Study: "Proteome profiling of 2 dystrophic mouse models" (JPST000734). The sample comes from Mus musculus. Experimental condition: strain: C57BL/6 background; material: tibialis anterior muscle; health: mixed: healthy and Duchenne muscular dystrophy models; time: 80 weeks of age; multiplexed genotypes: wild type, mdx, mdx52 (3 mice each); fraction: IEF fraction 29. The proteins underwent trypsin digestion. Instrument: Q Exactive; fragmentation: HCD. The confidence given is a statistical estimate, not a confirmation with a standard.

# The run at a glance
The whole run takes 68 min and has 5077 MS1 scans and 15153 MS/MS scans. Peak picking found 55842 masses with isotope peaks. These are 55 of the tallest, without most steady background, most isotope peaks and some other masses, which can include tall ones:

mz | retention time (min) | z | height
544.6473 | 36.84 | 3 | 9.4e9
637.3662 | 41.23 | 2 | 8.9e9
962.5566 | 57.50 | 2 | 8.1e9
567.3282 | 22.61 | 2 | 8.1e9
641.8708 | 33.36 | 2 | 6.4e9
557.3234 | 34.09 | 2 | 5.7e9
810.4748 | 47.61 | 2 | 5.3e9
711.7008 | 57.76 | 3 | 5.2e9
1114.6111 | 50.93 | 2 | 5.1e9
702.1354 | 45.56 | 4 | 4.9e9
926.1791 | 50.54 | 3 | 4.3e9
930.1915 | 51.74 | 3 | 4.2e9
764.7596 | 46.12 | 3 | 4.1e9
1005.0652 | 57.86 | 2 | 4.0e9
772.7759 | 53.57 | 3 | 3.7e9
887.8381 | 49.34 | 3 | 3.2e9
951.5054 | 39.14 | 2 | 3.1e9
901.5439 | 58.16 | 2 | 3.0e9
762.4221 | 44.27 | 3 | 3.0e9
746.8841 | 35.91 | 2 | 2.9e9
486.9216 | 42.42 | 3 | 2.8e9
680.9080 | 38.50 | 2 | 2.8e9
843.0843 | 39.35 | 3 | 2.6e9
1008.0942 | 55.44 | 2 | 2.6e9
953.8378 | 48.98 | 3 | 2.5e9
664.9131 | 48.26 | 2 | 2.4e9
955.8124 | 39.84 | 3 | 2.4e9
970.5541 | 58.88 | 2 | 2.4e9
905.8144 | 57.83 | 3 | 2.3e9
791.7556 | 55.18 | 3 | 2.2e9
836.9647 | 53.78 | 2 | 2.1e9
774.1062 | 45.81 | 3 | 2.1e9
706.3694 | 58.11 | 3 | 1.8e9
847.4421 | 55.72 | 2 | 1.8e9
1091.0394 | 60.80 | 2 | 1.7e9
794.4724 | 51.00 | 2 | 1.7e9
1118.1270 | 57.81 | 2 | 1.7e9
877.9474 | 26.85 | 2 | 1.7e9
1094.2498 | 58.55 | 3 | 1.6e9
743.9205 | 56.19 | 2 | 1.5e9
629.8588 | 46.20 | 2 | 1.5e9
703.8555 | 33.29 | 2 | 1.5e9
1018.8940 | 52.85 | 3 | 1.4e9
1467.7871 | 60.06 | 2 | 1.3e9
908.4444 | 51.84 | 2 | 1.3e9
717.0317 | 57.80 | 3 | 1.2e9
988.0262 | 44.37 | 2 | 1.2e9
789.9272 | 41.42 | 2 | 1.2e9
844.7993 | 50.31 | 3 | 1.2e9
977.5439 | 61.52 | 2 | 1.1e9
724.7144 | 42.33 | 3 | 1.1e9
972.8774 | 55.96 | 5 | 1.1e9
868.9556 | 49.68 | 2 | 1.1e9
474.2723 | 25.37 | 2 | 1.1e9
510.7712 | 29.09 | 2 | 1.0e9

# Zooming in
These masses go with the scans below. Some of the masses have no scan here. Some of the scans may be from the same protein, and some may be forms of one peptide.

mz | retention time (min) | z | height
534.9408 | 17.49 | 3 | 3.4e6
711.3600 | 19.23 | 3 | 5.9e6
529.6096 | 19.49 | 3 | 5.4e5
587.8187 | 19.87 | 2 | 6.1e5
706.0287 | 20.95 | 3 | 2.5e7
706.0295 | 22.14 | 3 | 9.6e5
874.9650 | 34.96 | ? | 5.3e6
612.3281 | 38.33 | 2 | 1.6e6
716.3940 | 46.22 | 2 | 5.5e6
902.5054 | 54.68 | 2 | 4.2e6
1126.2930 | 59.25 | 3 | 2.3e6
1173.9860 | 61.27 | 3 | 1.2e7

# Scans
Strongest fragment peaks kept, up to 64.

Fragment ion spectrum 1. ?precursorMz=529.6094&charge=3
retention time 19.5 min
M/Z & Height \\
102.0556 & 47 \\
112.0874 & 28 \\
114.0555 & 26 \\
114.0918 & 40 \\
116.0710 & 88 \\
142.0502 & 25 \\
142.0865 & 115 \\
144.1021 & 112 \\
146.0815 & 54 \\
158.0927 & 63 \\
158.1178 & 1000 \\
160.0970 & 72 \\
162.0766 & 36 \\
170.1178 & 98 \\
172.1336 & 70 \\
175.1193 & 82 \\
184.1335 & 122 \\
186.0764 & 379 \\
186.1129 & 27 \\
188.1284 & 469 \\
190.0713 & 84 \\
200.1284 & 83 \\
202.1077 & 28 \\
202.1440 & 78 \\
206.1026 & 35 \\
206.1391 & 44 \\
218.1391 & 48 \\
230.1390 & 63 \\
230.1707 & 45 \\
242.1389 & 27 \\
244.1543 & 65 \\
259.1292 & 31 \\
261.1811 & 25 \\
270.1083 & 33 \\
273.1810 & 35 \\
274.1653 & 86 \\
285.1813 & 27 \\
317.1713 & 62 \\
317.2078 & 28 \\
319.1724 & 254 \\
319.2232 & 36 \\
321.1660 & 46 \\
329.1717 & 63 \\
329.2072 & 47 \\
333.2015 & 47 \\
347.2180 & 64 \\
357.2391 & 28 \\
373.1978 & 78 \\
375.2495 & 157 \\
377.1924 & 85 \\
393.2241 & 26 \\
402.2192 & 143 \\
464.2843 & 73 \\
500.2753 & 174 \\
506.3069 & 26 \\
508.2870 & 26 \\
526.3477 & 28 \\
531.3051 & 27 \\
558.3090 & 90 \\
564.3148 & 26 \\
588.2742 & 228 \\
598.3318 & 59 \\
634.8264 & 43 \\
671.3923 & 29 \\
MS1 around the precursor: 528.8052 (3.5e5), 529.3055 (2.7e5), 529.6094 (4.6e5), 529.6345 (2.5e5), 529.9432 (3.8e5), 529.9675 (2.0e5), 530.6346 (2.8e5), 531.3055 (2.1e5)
Assigned peaks: 175.1193 [y1] | 319.1724 [y3] | 588.2742 [y6] | 402.2192 [b2] | 558.3090 [b4] | 671.3923 [b5] | 500.2753 [b8 2+] | 634.8264 [b11 2+] | 158.0927 [y1-NH3] | 112.0874 [imm. R-NH3] | 230.1707 [tag ion]
Interpretation: (tmt)-GDVGIRGDPGDSGR (0.90)
From: Collagen alpha-3(VI) chain (Col6a3, E9PWQ3)

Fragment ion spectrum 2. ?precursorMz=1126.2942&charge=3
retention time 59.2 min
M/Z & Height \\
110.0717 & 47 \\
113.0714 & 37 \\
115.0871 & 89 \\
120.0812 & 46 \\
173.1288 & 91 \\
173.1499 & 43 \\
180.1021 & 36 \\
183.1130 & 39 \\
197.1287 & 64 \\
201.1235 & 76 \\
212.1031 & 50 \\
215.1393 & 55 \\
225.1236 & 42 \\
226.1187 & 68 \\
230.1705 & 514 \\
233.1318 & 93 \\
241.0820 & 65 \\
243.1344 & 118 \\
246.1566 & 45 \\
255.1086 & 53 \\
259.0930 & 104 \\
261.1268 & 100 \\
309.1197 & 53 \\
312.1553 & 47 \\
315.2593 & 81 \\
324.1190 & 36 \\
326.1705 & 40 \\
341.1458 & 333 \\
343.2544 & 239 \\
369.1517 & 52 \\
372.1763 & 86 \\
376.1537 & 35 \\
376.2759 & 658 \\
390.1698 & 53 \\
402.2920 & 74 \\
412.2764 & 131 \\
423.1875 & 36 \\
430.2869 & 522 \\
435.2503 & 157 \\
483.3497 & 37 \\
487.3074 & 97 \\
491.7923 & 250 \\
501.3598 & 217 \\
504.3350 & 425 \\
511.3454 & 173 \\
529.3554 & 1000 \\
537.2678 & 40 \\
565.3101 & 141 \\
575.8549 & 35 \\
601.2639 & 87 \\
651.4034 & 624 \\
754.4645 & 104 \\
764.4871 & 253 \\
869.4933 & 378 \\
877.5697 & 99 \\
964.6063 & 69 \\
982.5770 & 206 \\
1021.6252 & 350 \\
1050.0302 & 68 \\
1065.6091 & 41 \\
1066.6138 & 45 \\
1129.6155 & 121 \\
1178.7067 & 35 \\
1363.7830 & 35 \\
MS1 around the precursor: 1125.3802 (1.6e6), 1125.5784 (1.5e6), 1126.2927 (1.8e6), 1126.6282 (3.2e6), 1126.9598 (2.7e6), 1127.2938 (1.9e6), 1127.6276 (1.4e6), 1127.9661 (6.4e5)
Assigned peaks: 376.2759 [y1] | 504.3350 [y2] | 651.4034 [y3] | 764.4871 [y4] | 877.5697 [y5] | 964.6063 [y6] | 1021.6252 [y7] | 343.2544 [b1] | 430.2869 [b2] | 529.3554 [b3] | 754.4645 [b5] | 869.4933 [b6] | 982.5770 [b7] | 1129.6155 [b8] | 487.3074 [y2-NH3] | 412.2764 [b2-H2O] | 511.3454 [b3-H2O] | 1065.6091 [b8-CH4SO] | 1178.7067 [b9-CH4SO] | 315.2593 [a1] | 402.2920 [a2] | 501.3598 [a3] | 173.1288 [int. LS-CO] | 183.1130 [int. LS-H2O] | 197.1287 [int. VP] | 201.1235 [int. LS] | 215.1393 [int. IE-CO] | 225.1236 [int. IE-H2O] | 226.1187 [int. PQ] | 233.1318 [int. LM(ox)-CO] | 241.0820 [int. EE-H2O] | 243.1344 [int. IE] | 259.0930 [int. EE] | 261.1268 [int. LM(ox)] | 341.1458 [int. PQD] | 372.1763 [int. IEE] | 376.1537 [int. DLM(ox)] | 390.1698 [int. M(ox)IE] | 601.2639 [int. PQDLM(ox)] | 120.0812 [imm. F] | 230.1705 [tag ion] | 1066.6138 [b8-CH4SO isotope]
Interpretation: (tmt)-LSVPQDLM(ox)IEELSLRN(deam)NRGSLLFQK(tmt) isolated at M+1 (0.50) or (tmt)-LSVPQDLM(ox)IEELSLRNN(deam)RGSLLFQK(tmt) isolated at M+1 (0.35) or (tmt)-LSVPQDLM(ox)IEELSLRNNRGSLLFQK(tmt) isolated at M+2 (0.05)
From: Myozenin-3 (Myoz3, Q8R4E4)

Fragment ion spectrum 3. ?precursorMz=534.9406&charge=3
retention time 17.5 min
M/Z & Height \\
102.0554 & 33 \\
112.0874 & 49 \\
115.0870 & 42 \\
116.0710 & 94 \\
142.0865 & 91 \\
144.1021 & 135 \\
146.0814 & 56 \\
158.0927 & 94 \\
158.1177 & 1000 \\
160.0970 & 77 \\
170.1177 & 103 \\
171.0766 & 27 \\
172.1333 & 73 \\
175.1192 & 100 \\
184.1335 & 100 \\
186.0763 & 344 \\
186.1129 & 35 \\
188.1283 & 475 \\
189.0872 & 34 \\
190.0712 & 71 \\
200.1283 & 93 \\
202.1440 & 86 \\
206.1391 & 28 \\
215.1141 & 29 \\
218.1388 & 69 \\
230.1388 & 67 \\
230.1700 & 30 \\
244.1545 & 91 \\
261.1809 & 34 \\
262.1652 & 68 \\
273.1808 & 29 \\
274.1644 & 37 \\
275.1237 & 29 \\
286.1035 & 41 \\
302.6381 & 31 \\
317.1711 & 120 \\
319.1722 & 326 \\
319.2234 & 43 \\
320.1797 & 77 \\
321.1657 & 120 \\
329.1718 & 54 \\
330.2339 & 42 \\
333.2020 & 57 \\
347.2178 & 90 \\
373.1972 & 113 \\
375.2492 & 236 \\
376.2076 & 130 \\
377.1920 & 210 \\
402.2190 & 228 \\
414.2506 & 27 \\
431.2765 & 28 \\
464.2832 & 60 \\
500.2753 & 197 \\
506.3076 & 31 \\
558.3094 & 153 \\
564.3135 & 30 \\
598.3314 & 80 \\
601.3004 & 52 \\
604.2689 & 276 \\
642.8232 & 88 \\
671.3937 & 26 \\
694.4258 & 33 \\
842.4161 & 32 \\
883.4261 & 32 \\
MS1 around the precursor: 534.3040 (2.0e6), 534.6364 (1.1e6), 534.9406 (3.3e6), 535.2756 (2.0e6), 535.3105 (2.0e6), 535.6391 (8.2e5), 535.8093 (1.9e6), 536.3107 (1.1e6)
Relative to scan 1, the neutral mass is about 15.99 Da heavier. Shared peaks include that scan's b2, b4, b5, b8 2+, y1 and y3. Moved by the same mass, divided by the ion's charge: that scan's b11 2+ to 642.8232, y6 to 604.2689.
Assigned peaks: 175.1192 [y1] | 319.1722 [y3] | 604.2689 [y6] | 302.6381 [y6 2+] | 601.3004 [y12 2+] | 402.2190 [b2] | 558.3094 [b4] | 671.3937 [b5] | 414.2506 [b6 2+] | 500.2753 [b8 2+] | 642.8232 [b11 2+] | 158.0927 [y1-NH3] | 215.1141 [y2-NH3] | 286.1035 [int. GDP(ox)] | 112.0874 [imm. R-NH3] | 230.1700 [tag ion]
Interpretation: (tmt)-GDVGIRGDP(ox)GDSGR (0.70)
From: Collagen alpha-3(VI) chain (Col6a3, E9PWQ3), if the peptide is right

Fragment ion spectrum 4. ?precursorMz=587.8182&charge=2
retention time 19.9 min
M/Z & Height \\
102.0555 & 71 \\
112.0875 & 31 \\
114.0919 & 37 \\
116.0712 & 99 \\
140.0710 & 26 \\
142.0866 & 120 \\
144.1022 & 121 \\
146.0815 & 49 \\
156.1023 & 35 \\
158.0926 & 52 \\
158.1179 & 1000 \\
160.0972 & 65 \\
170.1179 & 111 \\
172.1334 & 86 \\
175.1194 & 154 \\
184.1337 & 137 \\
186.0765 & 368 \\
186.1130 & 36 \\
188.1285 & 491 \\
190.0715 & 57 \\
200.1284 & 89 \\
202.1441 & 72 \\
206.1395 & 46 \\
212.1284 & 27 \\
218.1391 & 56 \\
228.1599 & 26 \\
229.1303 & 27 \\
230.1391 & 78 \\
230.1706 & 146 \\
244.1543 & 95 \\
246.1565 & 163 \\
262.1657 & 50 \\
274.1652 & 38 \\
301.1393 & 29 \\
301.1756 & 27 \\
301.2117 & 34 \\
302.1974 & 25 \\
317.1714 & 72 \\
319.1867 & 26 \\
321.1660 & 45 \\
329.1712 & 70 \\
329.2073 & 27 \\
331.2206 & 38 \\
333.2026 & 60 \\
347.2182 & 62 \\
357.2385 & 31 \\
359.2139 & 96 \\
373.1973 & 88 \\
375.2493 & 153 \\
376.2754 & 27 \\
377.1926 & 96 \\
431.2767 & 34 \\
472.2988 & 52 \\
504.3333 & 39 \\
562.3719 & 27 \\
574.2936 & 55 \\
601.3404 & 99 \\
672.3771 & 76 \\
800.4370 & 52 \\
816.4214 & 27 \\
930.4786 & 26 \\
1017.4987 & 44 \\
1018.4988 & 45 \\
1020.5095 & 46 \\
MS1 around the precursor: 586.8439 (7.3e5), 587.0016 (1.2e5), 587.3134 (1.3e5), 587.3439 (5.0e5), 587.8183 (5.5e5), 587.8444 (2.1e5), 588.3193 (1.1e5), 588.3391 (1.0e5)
Assigned peaks: 175.1194 [y1] | 246.1565 [y2] | 574.2936 [y5] | 816.4214 [y7] | 359.2139 [b1] | 472.2988 [b2] | 601.3404 [b3] | 672.3771 [b4] | 800.4370 [b5] | 158.0926 [y1-NH3] | 229.1303 [y2-NH3] | 331.2206 [a1] | 102.0555 [imm. E] | 112.0875 [imm. R-NH3] | 230.1706 [tag ion]
Interpretation: (tmt)-ELEAQEAR (0.99)
From: RNA polymerase II-associated factor 1 homolog (Paf1, Q8K2T8)

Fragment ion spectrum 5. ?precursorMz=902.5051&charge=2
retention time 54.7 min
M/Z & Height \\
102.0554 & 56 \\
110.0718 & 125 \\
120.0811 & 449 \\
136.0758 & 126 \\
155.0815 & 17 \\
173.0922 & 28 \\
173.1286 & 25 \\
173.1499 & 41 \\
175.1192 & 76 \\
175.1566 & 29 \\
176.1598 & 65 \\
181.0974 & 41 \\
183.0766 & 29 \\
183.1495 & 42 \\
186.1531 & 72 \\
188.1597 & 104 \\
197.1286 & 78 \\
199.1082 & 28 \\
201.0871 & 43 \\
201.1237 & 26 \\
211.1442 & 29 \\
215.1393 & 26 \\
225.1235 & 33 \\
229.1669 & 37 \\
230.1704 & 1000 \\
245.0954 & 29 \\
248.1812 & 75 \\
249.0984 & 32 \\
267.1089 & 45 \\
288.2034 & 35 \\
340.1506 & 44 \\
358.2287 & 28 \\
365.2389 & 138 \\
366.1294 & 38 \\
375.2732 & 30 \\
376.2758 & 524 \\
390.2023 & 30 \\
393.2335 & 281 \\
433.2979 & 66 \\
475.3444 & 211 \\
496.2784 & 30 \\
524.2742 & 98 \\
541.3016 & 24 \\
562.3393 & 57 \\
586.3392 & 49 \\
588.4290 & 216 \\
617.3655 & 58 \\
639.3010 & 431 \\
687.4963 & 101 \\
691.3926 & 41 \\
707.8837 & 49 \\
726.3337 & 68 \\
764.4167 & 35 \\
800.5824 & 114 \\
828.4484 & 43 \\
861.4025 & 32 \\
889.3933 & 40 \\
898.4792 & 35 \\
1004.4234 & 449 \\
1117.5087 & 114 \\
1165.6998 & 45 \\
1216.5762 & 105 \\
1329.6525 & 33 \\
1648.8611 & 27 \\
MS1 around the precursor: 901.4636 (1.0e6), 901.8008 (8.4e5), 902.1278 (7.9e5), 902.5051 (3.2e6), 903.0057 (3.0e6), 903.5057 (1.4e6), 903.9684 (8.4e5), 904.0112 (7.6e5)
Assigned peaks: 376.2758 [y1] | 475.3444 [y2] | 588.4290 [y3] | 687.4963 [y4] | 800.5824 [y5] | 1165.6998 [y8] | 393.2335 [b1] | 524.2742 [b2] | 639.3010 [b3] | 726.3337 [b4] | 889.3933 [b5] | 1004.4234 [b6] | 1117.5087 [b7] | 1216.5762 [b8] | 1329.6525 [b9] | 365.2389 [a1] | 496.2784 [a2] | 861.4025 [a5] | 366.1294 [int. DSY] | 136.0758 [imm. Y] | 230.1704 [tag ion]
Interpretation: (tmt)-YMDSYDIVLVK(tmt) (0.99)
From: Cytosolic 5'-nucleotidase 3A (Nt5c3a, Q9D020)

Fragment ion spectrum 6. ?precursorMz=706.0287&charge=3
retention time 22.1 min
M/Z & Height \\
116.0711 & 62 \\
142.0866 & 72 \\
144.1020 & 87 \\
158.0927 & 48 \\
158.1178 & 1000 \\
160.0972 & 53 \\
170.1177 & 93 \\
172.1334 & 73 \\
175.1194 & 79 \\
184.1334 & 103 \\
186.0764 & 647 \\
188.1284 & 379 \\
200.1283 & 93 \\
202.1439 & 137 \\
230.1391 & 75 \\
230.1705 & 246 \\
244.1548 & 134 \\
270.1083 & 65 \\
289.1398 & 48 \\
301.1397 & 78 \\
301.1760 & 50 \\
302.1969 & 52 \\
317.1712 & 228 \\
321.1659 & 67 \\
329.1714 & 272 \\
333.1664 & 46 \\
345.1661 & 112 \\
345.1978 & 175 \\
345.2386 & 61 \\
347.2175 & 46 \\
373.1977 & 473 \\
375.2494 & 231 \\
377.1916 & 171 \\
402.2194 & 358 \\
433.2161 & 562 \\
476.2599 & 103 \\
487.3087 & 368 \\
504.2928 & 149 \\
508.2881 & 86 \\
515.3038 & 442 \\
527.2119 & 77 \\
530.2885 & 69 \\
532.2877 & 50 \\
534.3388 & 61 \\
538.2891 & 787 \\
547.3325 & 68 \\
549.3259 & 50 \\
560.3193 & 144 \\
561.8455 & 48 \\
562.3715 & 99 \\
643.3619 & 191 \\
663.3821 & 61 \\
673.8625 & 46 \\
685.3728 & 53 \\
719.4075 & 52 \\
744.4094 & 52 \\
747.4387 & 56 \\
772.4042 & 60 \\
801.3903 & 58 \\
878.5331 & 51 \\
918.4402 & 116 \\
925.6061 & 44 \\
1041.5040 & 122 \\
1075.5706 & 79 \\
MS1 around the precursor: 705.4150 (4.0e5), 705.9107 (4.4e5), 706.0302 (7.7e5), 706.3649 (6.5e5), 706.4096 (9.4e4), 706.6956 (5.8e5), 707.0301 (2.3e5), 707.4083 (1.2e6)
Assigned peaks: 175.1194 [y1] | 433.2161 [y5] | 1075.5706 [y9] | 538.2891 [y9 2+] | 801.3903 [y15 2+] | 345.1978 [b1] | 402.2194 [b2] | 515.3038 [b3] | 685.3728 [b5] | 772.4042 [b6] | 1041.5040 [b9] | 158.0927 [y1-NH3] | 487.3087 [a3] | 744.4094 [a6] | 270.1083 [int. PGD] | 527.2119 [int. P(ox)GSPGD] | 643.3619 [int. DP(ox)GK(tmt)] | 230.1705 [tag ion]
Interpretation: (tmt)-DGIP(ox)GSPGDP(ox)GK(tmt)DGGSGR (0.40)
From: Collagen alpha-3(VI) chain (Col6a3, E9PWQ3), if the peptide is right

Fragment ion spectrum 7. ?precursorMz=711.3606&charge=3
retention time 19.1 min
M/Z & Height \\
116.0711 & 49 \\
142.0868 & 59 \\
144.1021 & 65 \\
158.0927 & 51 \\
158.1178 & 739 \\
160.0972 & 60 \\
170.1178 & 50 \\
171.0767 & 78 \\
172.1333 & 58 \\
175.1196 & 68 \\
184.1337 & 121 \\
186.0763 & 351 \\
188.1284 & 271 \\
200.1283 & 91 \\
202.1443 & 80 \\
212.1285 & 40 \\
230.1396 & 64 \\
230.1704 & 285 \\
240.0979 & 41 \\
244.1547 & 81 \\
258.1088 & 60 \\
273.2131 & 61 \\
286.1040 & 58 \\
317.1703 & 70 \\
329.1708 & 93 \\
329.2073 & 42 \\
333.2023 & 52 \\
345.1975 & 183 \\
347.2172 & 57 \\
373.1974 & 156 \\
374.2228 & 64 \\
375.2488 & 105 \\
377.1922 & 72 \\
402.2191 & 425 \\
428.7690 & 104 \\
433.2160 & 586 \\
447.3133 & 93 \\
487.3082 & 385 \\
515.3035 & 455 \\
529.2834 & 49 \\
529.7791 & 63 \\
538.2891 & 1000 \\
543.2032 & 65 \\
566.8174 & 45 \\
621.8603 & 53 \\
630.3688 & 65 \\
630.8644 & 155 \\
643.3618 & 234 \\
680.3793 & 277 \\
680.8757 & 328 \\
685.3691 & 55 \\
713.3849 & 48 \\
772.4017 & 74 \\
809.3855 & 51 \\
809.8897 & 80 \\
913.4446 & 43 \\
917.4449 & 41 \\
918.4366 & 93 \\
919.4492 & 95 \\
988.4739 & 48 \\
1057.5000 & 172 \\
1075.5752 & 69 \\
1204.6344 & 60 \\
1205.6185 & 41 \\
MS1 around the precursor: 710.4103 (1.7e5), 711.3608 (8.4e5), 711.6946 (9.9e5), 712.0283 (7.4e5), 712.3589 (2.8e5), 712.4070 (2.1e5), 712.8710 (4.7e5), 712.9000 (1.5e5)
Assigned peaks: 175.1196 [y1] | 433.2160 [y5] | 1075.5752 [y9] | 538.2891 [y9 2+] | 809.3855 [y15 2+] | 345.1975 [b1] | 402.2191 [b2] | 515.3035 [b3] | 685.3691 [b5] | 772.4017 [b6] | 1057.5000 [b9] | 158.0927 [y1-NH3] | 529.2834 [y9-H2O 2+] | 529.7791 [y9-NH3 2+] | 374.2228 [a2] | 487.3082 [a3] | 171.0767 [int. P(ox)G] | 240.0979 [int. P(ox)GS-H2O] | 258.1088 [int. P(ox)GS] | 286.1040 [int. P(ox)GD] | 543.2032 [int. P(ox)GSP(ox)GD] | 643.3618 [int. DP(ox)GK(tmt)] | 230.1704 [tag ion] | 809.8897 [y15 2+ isotope]
Interpretation: (tmt)-DGIP(ox)GSP(ox)GDP(ox)GK(tmt)DGGSGR (0.40)
From: Collagen alpha-3(VI) chain (Col6a3, E9PWQ3), if the peptide is right

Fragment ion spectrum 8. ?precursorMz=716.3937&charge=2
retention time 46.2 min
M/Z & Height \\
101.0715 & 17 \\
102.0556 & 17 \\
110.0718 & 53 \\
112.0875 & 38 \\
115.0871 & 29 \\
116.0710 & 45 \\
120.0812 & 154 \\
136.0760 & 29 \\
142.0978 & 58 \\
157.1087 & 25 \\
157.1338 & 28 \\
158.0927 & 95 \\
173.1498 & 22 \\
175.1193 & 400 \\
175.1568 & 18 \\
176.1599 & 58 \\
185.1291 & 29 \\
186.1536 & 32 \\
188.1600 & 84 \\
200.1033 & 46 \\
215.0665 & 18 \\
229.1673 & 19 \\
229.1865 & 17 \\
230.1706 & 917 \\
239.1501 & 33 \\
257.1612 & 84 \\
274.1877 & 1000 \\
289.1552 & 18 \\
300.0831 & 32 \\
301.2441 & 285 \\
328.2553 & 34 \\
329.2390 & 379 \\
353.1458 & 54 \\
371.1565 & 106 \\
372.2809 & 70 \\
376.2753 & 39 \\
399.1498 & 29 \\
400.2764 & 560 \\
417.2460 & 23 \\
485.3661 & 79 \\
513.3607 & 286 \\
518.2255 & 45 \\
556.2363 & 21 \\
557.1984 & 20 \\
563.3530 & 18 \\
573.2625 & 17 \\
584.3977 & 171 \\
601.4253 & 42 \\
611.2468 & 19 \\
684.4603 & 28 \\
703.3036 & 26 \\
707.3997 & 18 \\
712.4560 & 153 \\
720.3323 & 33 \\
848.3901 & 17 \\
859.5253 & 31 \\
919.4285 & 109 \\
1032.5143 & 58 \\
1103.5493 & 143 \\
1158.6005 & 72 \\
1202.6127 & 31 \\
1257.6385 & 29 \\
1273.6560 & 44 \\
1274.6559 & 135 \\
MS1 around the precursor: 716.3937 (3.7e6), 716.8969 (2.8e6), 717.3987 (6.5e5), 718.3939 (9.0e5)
Assigned peaks: 175.1193 [y1] | 274.1877 [y2] | 573.2625 [y5] | 720.3323 [y6] | 848.3901 [y7] | 919.4285 [y8] | 1032.5143 [y9] | 1103.5493 [y10] | 329.2390 [b1] | 400.2764 [b2] | 513.3607 [b3] | 584.3977 [b4] | 712.4560 [b5] | 859.5253 [b6] | 1158.6005 [b9] | 157.1087 [y1-H2O] | 158.0927 [y1-NH3] | 257.1612 [y2-NH3] | 556.2363 [y5-NH3] | 703.3036 [y6-NH3] | 301.2441 [a1] | 372.2809 [a2] | 485.3661 [a3] | 684.4603 [a5] | 157.1338 [int. AI-CO] | 185.1291 [int. AI] | 200.1033 [int. AQ] | 300.0831 [int. SD(-h2o)D] | 399.1498 [int. SD(-h2o)DV] | 101.0715 [imm. Q] | 112.0875 [imm. R-NH3] | 120.0812 [imm. F] | 230.1706 [tag ion]
Interpretation: (tmt)-VAIAQFSD(-h2o)DVR (0.40) or (tmt)-VAIAQFSDD(-h2o)VR (0.40) or (tmt)-VAIAQFS(-h2o)DDVR (0.10)
From: Collagen alpha-3(VI) chain (Col6a3, E9PWQ3)

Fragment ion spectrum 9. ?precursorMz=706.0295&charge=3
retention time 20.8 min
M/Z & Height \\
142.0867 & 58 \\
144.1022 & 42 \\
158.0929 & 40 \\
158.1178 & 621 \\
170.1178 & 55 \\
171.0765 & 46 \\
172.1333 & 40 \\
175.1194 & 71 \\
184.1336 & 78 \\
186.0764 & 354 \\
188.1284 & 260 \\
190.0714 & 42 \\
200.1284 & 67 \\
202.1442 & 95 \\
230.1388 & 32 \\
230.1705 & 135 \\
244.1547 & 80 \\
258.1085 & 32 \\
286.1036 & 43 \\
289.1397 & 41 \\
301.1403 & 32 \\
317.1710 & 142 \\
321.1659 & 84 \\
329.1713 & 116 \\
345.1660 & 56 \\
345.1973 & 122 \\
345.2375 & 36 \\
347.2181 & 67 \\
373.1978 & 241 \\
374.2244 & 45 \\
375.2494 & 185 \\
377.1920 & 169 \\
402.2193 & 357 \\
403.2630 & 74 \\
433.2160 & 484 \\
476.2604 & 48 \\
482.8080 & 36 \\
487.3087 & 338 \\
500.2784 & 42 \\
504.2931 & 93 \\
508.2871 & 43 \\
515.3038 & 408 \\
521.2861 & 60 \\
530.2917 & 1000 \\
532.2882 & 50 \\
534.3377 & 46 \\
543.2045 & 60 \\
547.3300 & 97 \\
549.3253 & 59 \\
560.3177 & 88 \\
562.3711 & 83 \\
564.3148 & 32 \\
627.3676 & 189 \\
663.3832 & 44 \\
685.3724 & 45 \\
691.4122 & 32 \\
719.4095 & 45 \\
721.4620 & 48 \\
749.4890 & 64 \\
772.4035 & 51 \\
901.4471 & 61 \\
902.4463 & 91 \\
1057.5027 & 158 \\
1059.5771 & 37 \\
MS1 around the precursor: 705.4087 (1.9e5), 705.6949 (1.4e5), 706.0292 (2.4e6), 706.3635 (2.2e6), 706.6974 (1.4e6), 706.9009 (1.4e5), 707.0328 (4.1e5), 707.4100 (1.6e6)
Assigned peaks: 175.1194 [y1] | 433.2160 [y5] | 1059.5771 [y9] | 530.2917 [y9 2+] | 345.1973 [b1] | 402.2193 [b2] | 515.3038 [b3] | 685.3724 [b5] | 772.4035 [b6] | 1057.5027 [b9] | 158.0929 [y1-NH3] | 521.2861 [y9-H2O 2+] | 374.2244 [a2] | 487.3087 [a3] | 171.0765 [int. P(ox)G] | 258.1085 [int. P(ox)GS] | 286.1036 [int. P(ox)GD] | 543.2045 [int. P(ox)GSP(ox)GD] | 627.3676 [int. DPGK(tmt)] | 230.1705 [tag ion]
Interpretation: (tmt)-DGIP(ox)GSP(ox)GDPGK(tmt)DGGSGR (0.40)
From: Collagen alpha-3(VI) chain (Col6a3, E9PWQ3), if the peptide is right

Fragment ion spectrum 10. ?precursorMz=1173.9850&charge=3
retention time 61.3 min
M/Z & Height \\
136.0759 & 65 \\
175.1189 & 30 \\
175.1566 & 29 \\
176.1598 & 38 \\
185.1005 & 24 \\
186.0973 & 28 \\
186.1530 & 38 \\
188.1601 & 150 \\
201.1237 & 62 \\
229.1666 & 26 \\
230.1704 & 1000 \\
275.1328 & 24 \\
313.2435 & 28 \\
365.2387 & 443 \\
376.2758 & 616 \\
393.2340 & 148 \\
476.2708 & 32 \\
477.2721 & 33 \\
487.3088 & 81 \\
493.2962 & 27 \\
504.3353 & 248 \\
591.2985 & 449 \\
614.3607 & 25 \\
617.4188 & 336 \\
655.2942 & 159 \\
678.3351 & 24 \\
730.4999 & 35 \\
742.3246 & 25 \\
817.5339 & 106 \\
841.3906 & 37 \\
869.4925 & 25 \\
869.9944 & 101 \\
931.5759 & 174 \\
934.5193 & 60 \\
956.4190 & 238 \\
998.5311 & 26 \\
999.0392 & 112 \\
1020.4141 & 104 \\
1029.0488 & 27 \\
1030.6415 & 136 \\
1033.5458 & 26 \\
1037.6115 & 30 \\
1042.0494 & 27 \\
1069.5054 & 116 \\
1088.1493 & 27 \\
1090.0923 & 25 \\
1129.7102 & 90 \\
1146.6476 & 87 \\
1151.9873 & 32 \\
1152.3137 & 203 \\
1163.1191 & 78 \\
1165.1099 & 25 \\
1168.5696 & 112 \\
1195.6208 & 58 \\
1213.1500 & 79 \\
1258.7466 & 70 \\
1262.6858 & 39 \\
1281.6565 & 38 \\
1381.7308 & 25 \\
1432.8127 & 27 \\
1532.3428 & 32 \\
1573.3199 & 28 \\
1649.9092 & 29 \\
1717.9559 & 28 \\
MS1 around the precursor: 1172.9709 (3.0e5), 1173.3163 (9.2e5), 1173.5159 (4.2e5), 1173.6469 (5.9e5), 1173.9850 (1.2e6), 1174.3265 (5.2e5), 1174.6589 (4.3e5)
Assigned peaks: 376.2758 [y1] | 504.3353 [y2] | 617.4188 [y3] | 730.4999 [y4] | 817.5339 [y5] | 931.5759 [y6] | 1030.6415 [y7] | 1129.7102 [y8] | 1258.7466 [y9] | 1037.6115 [y14 2+] | 393.2340 [b1] | 655.2942 [b3] | 742.3246 [b4] | 1020.4141 [b6] | 487.3088 [y2-NH3] | 476.2708 [b2-CH4SO] | 591.2985 [b3-CH4SO] | 841.3906 [b5-CH4SO] | 956.4190 [b6-CH4SO] | 1069.5054 [b7-CH4SO] | 1168.5696 [b8-CH4SO] | 1281.6565 [b9-CH4SO] | 365.2387 [a1] | 1151.9873 [precursor-CH4SO 3+] | 201.1237 [int. SL] | 136.0759 [imm. Y] | 230.1704 [tag ion] | 1152.3137 [precursor-CH4SO 3+ isotope]
Interpretation: (tmt)-YM(ox)DSYDIVLVK(tmt)EESLEVVNSILQK(tmt) isolated at M+2 (0.99)
From: Cytosolic 5'-nucleotidase 3A (Nt5c3a, Q9D020)

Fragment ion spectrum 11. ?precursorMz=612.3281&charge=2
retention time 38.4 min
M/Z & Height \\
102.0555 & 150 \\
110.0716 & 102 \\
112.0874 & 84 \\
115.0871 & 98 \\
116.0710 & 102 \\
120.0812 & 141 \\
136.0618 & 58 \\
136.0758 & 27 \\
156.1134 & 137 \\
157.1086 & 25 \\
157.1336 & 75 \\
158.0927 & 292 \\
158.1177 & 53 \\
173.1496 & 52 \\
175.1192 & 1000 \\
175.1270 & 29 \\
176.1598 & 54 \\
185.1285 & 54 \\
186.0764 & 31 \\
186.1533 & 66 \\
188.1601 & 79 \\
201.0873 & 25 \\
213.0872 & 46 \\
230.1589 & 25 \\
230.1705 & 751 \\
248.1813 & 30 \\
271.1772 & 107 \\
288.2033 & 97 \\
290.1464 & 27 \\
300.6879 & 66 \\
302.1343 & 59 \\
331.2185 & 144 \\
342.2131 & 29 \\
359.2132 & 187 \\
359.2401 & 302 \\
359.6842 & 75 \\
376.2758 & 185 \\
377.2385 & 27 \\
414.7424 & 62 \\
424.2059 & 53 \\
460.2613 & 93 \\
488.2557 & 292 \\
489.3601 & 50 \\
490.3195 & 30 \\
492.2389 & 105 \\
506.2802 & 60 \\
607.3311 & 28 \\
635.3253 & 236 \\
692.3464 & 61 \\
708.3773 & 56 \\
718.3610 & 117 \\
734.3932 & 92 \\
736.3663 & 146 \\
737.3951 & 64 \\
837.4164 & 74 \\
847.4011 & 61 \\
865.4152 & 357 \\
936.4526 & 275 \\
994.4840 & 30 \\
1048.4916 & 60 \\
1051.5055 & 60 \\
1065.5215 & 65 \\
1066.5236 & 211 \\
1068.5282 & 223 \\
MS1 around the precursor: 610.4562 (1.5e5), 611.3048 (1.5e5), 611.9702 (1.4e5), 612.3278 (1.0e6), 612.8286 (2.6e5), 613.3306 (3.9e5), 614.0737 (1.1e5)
Assigned peaks: 175.1192 [y1] | 288.2033 [y2] | 359.2401 [y3] | 359.2132 [b1] | 488.2557 [b2] | 635.3253 [b3] | 736.3663 [b4] | 865.4152 [b5] | 936.4526 [b6] | 157.1086 [y1-H2O] | 158.0927 [y1-NH3] | 271.1772 [y2-NH3] | 342.2131 [y3-NH3] | 718.3610 [b4-H2O] | 847.4011 [b5-H2O] | 331.2185 [a1] | 460.2613 [a2] | 607.3311 [a3] | 708.3773 [a4] | 837.4164 [a5] | 157.1336 [int. AL-CO] | 185.1285 [int. AL] | 201.0873 [int. EA] | 302.1343 [int. TEA] | 102.0555 [imm. E] | 112.0874 [imm. R-NH3] | 120.0812 [imm. F] | 230.1705 [tag ion]
Interpretation: (tmt)-EEFTEALR (0.90)

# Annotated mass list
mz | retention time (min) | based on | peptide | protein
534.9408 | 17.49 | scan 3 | (tmt)-GDVGIRGDP(ox)GDSGR (uncertain) | Col6a3, if the peptide is right
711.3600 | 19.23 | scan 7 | (tmt)-DGIP(ox)GSP(ox)GDP(ox)GK(tmt)DGGSGR (only a guess) | Col6a3, if the peptide is right
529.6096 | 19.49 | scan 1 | (tmt)-GDVGIRGDPGDSGR | Col6a3
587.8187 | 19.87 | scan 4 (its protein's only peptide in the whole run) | (tmt)-ELEAQEAR | Paf1 (rests on one peptide)
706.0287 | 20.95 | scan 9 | (tmt)-DGIP(ox)GSP(ox)GDPGK(tmt)DGGSGR (only a guess) | Col6a3, if the peptide is right
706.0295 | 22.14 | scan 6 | (tmt)-DGIP(ox)GSPGDP(ox)GK(tmt)DGGSGR (only a guess) | Col6a3, if the peptide is right
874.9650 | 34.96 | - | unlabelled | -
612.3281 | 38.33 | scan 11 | (tmt)-EEFTEALR | -
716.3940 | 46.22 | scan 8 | (tmt)-VAIAQFSD(-h2o)DVR (site uncertain) | Col6a3
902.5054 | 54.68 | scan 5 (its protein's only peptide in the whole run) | (tmt)-YMDSYDIVLVK(tmt) | Nt5c3a (rests on one peptide)
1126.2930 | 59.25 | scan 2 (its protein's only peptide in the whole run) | (tmt)-LSVPQDLM(ox)IEELSLRN(deam)NRGSLLFQK(tmt) isolated at M+1 (uncertain) | Myoz3 (rests on one peptide)
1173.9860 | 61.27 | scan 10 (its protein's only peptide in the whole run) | (tmt)-YM(ox)DSYDIVLVK(tmt)EESLEVVNSILQK(tmt) isolated at M+2 | Nt5c3a (rests on one peptide)

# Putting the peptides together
- Scans 1 and 8: 2 peptides of Collagen alpha-3(VI) chain (Col6a3, E9PWQ3). These scans cover residues 874-884 and 2146-2159 of its 3284 residues. Scans 3, 6, 7 and 9 may belong here too.
- Scans 5 and 10: 2 peptides of Cytosolic 5'-nucleotidase 3A (Nt5c3a, Q9D020). These scans cover residues 306-329 of its 331 residues.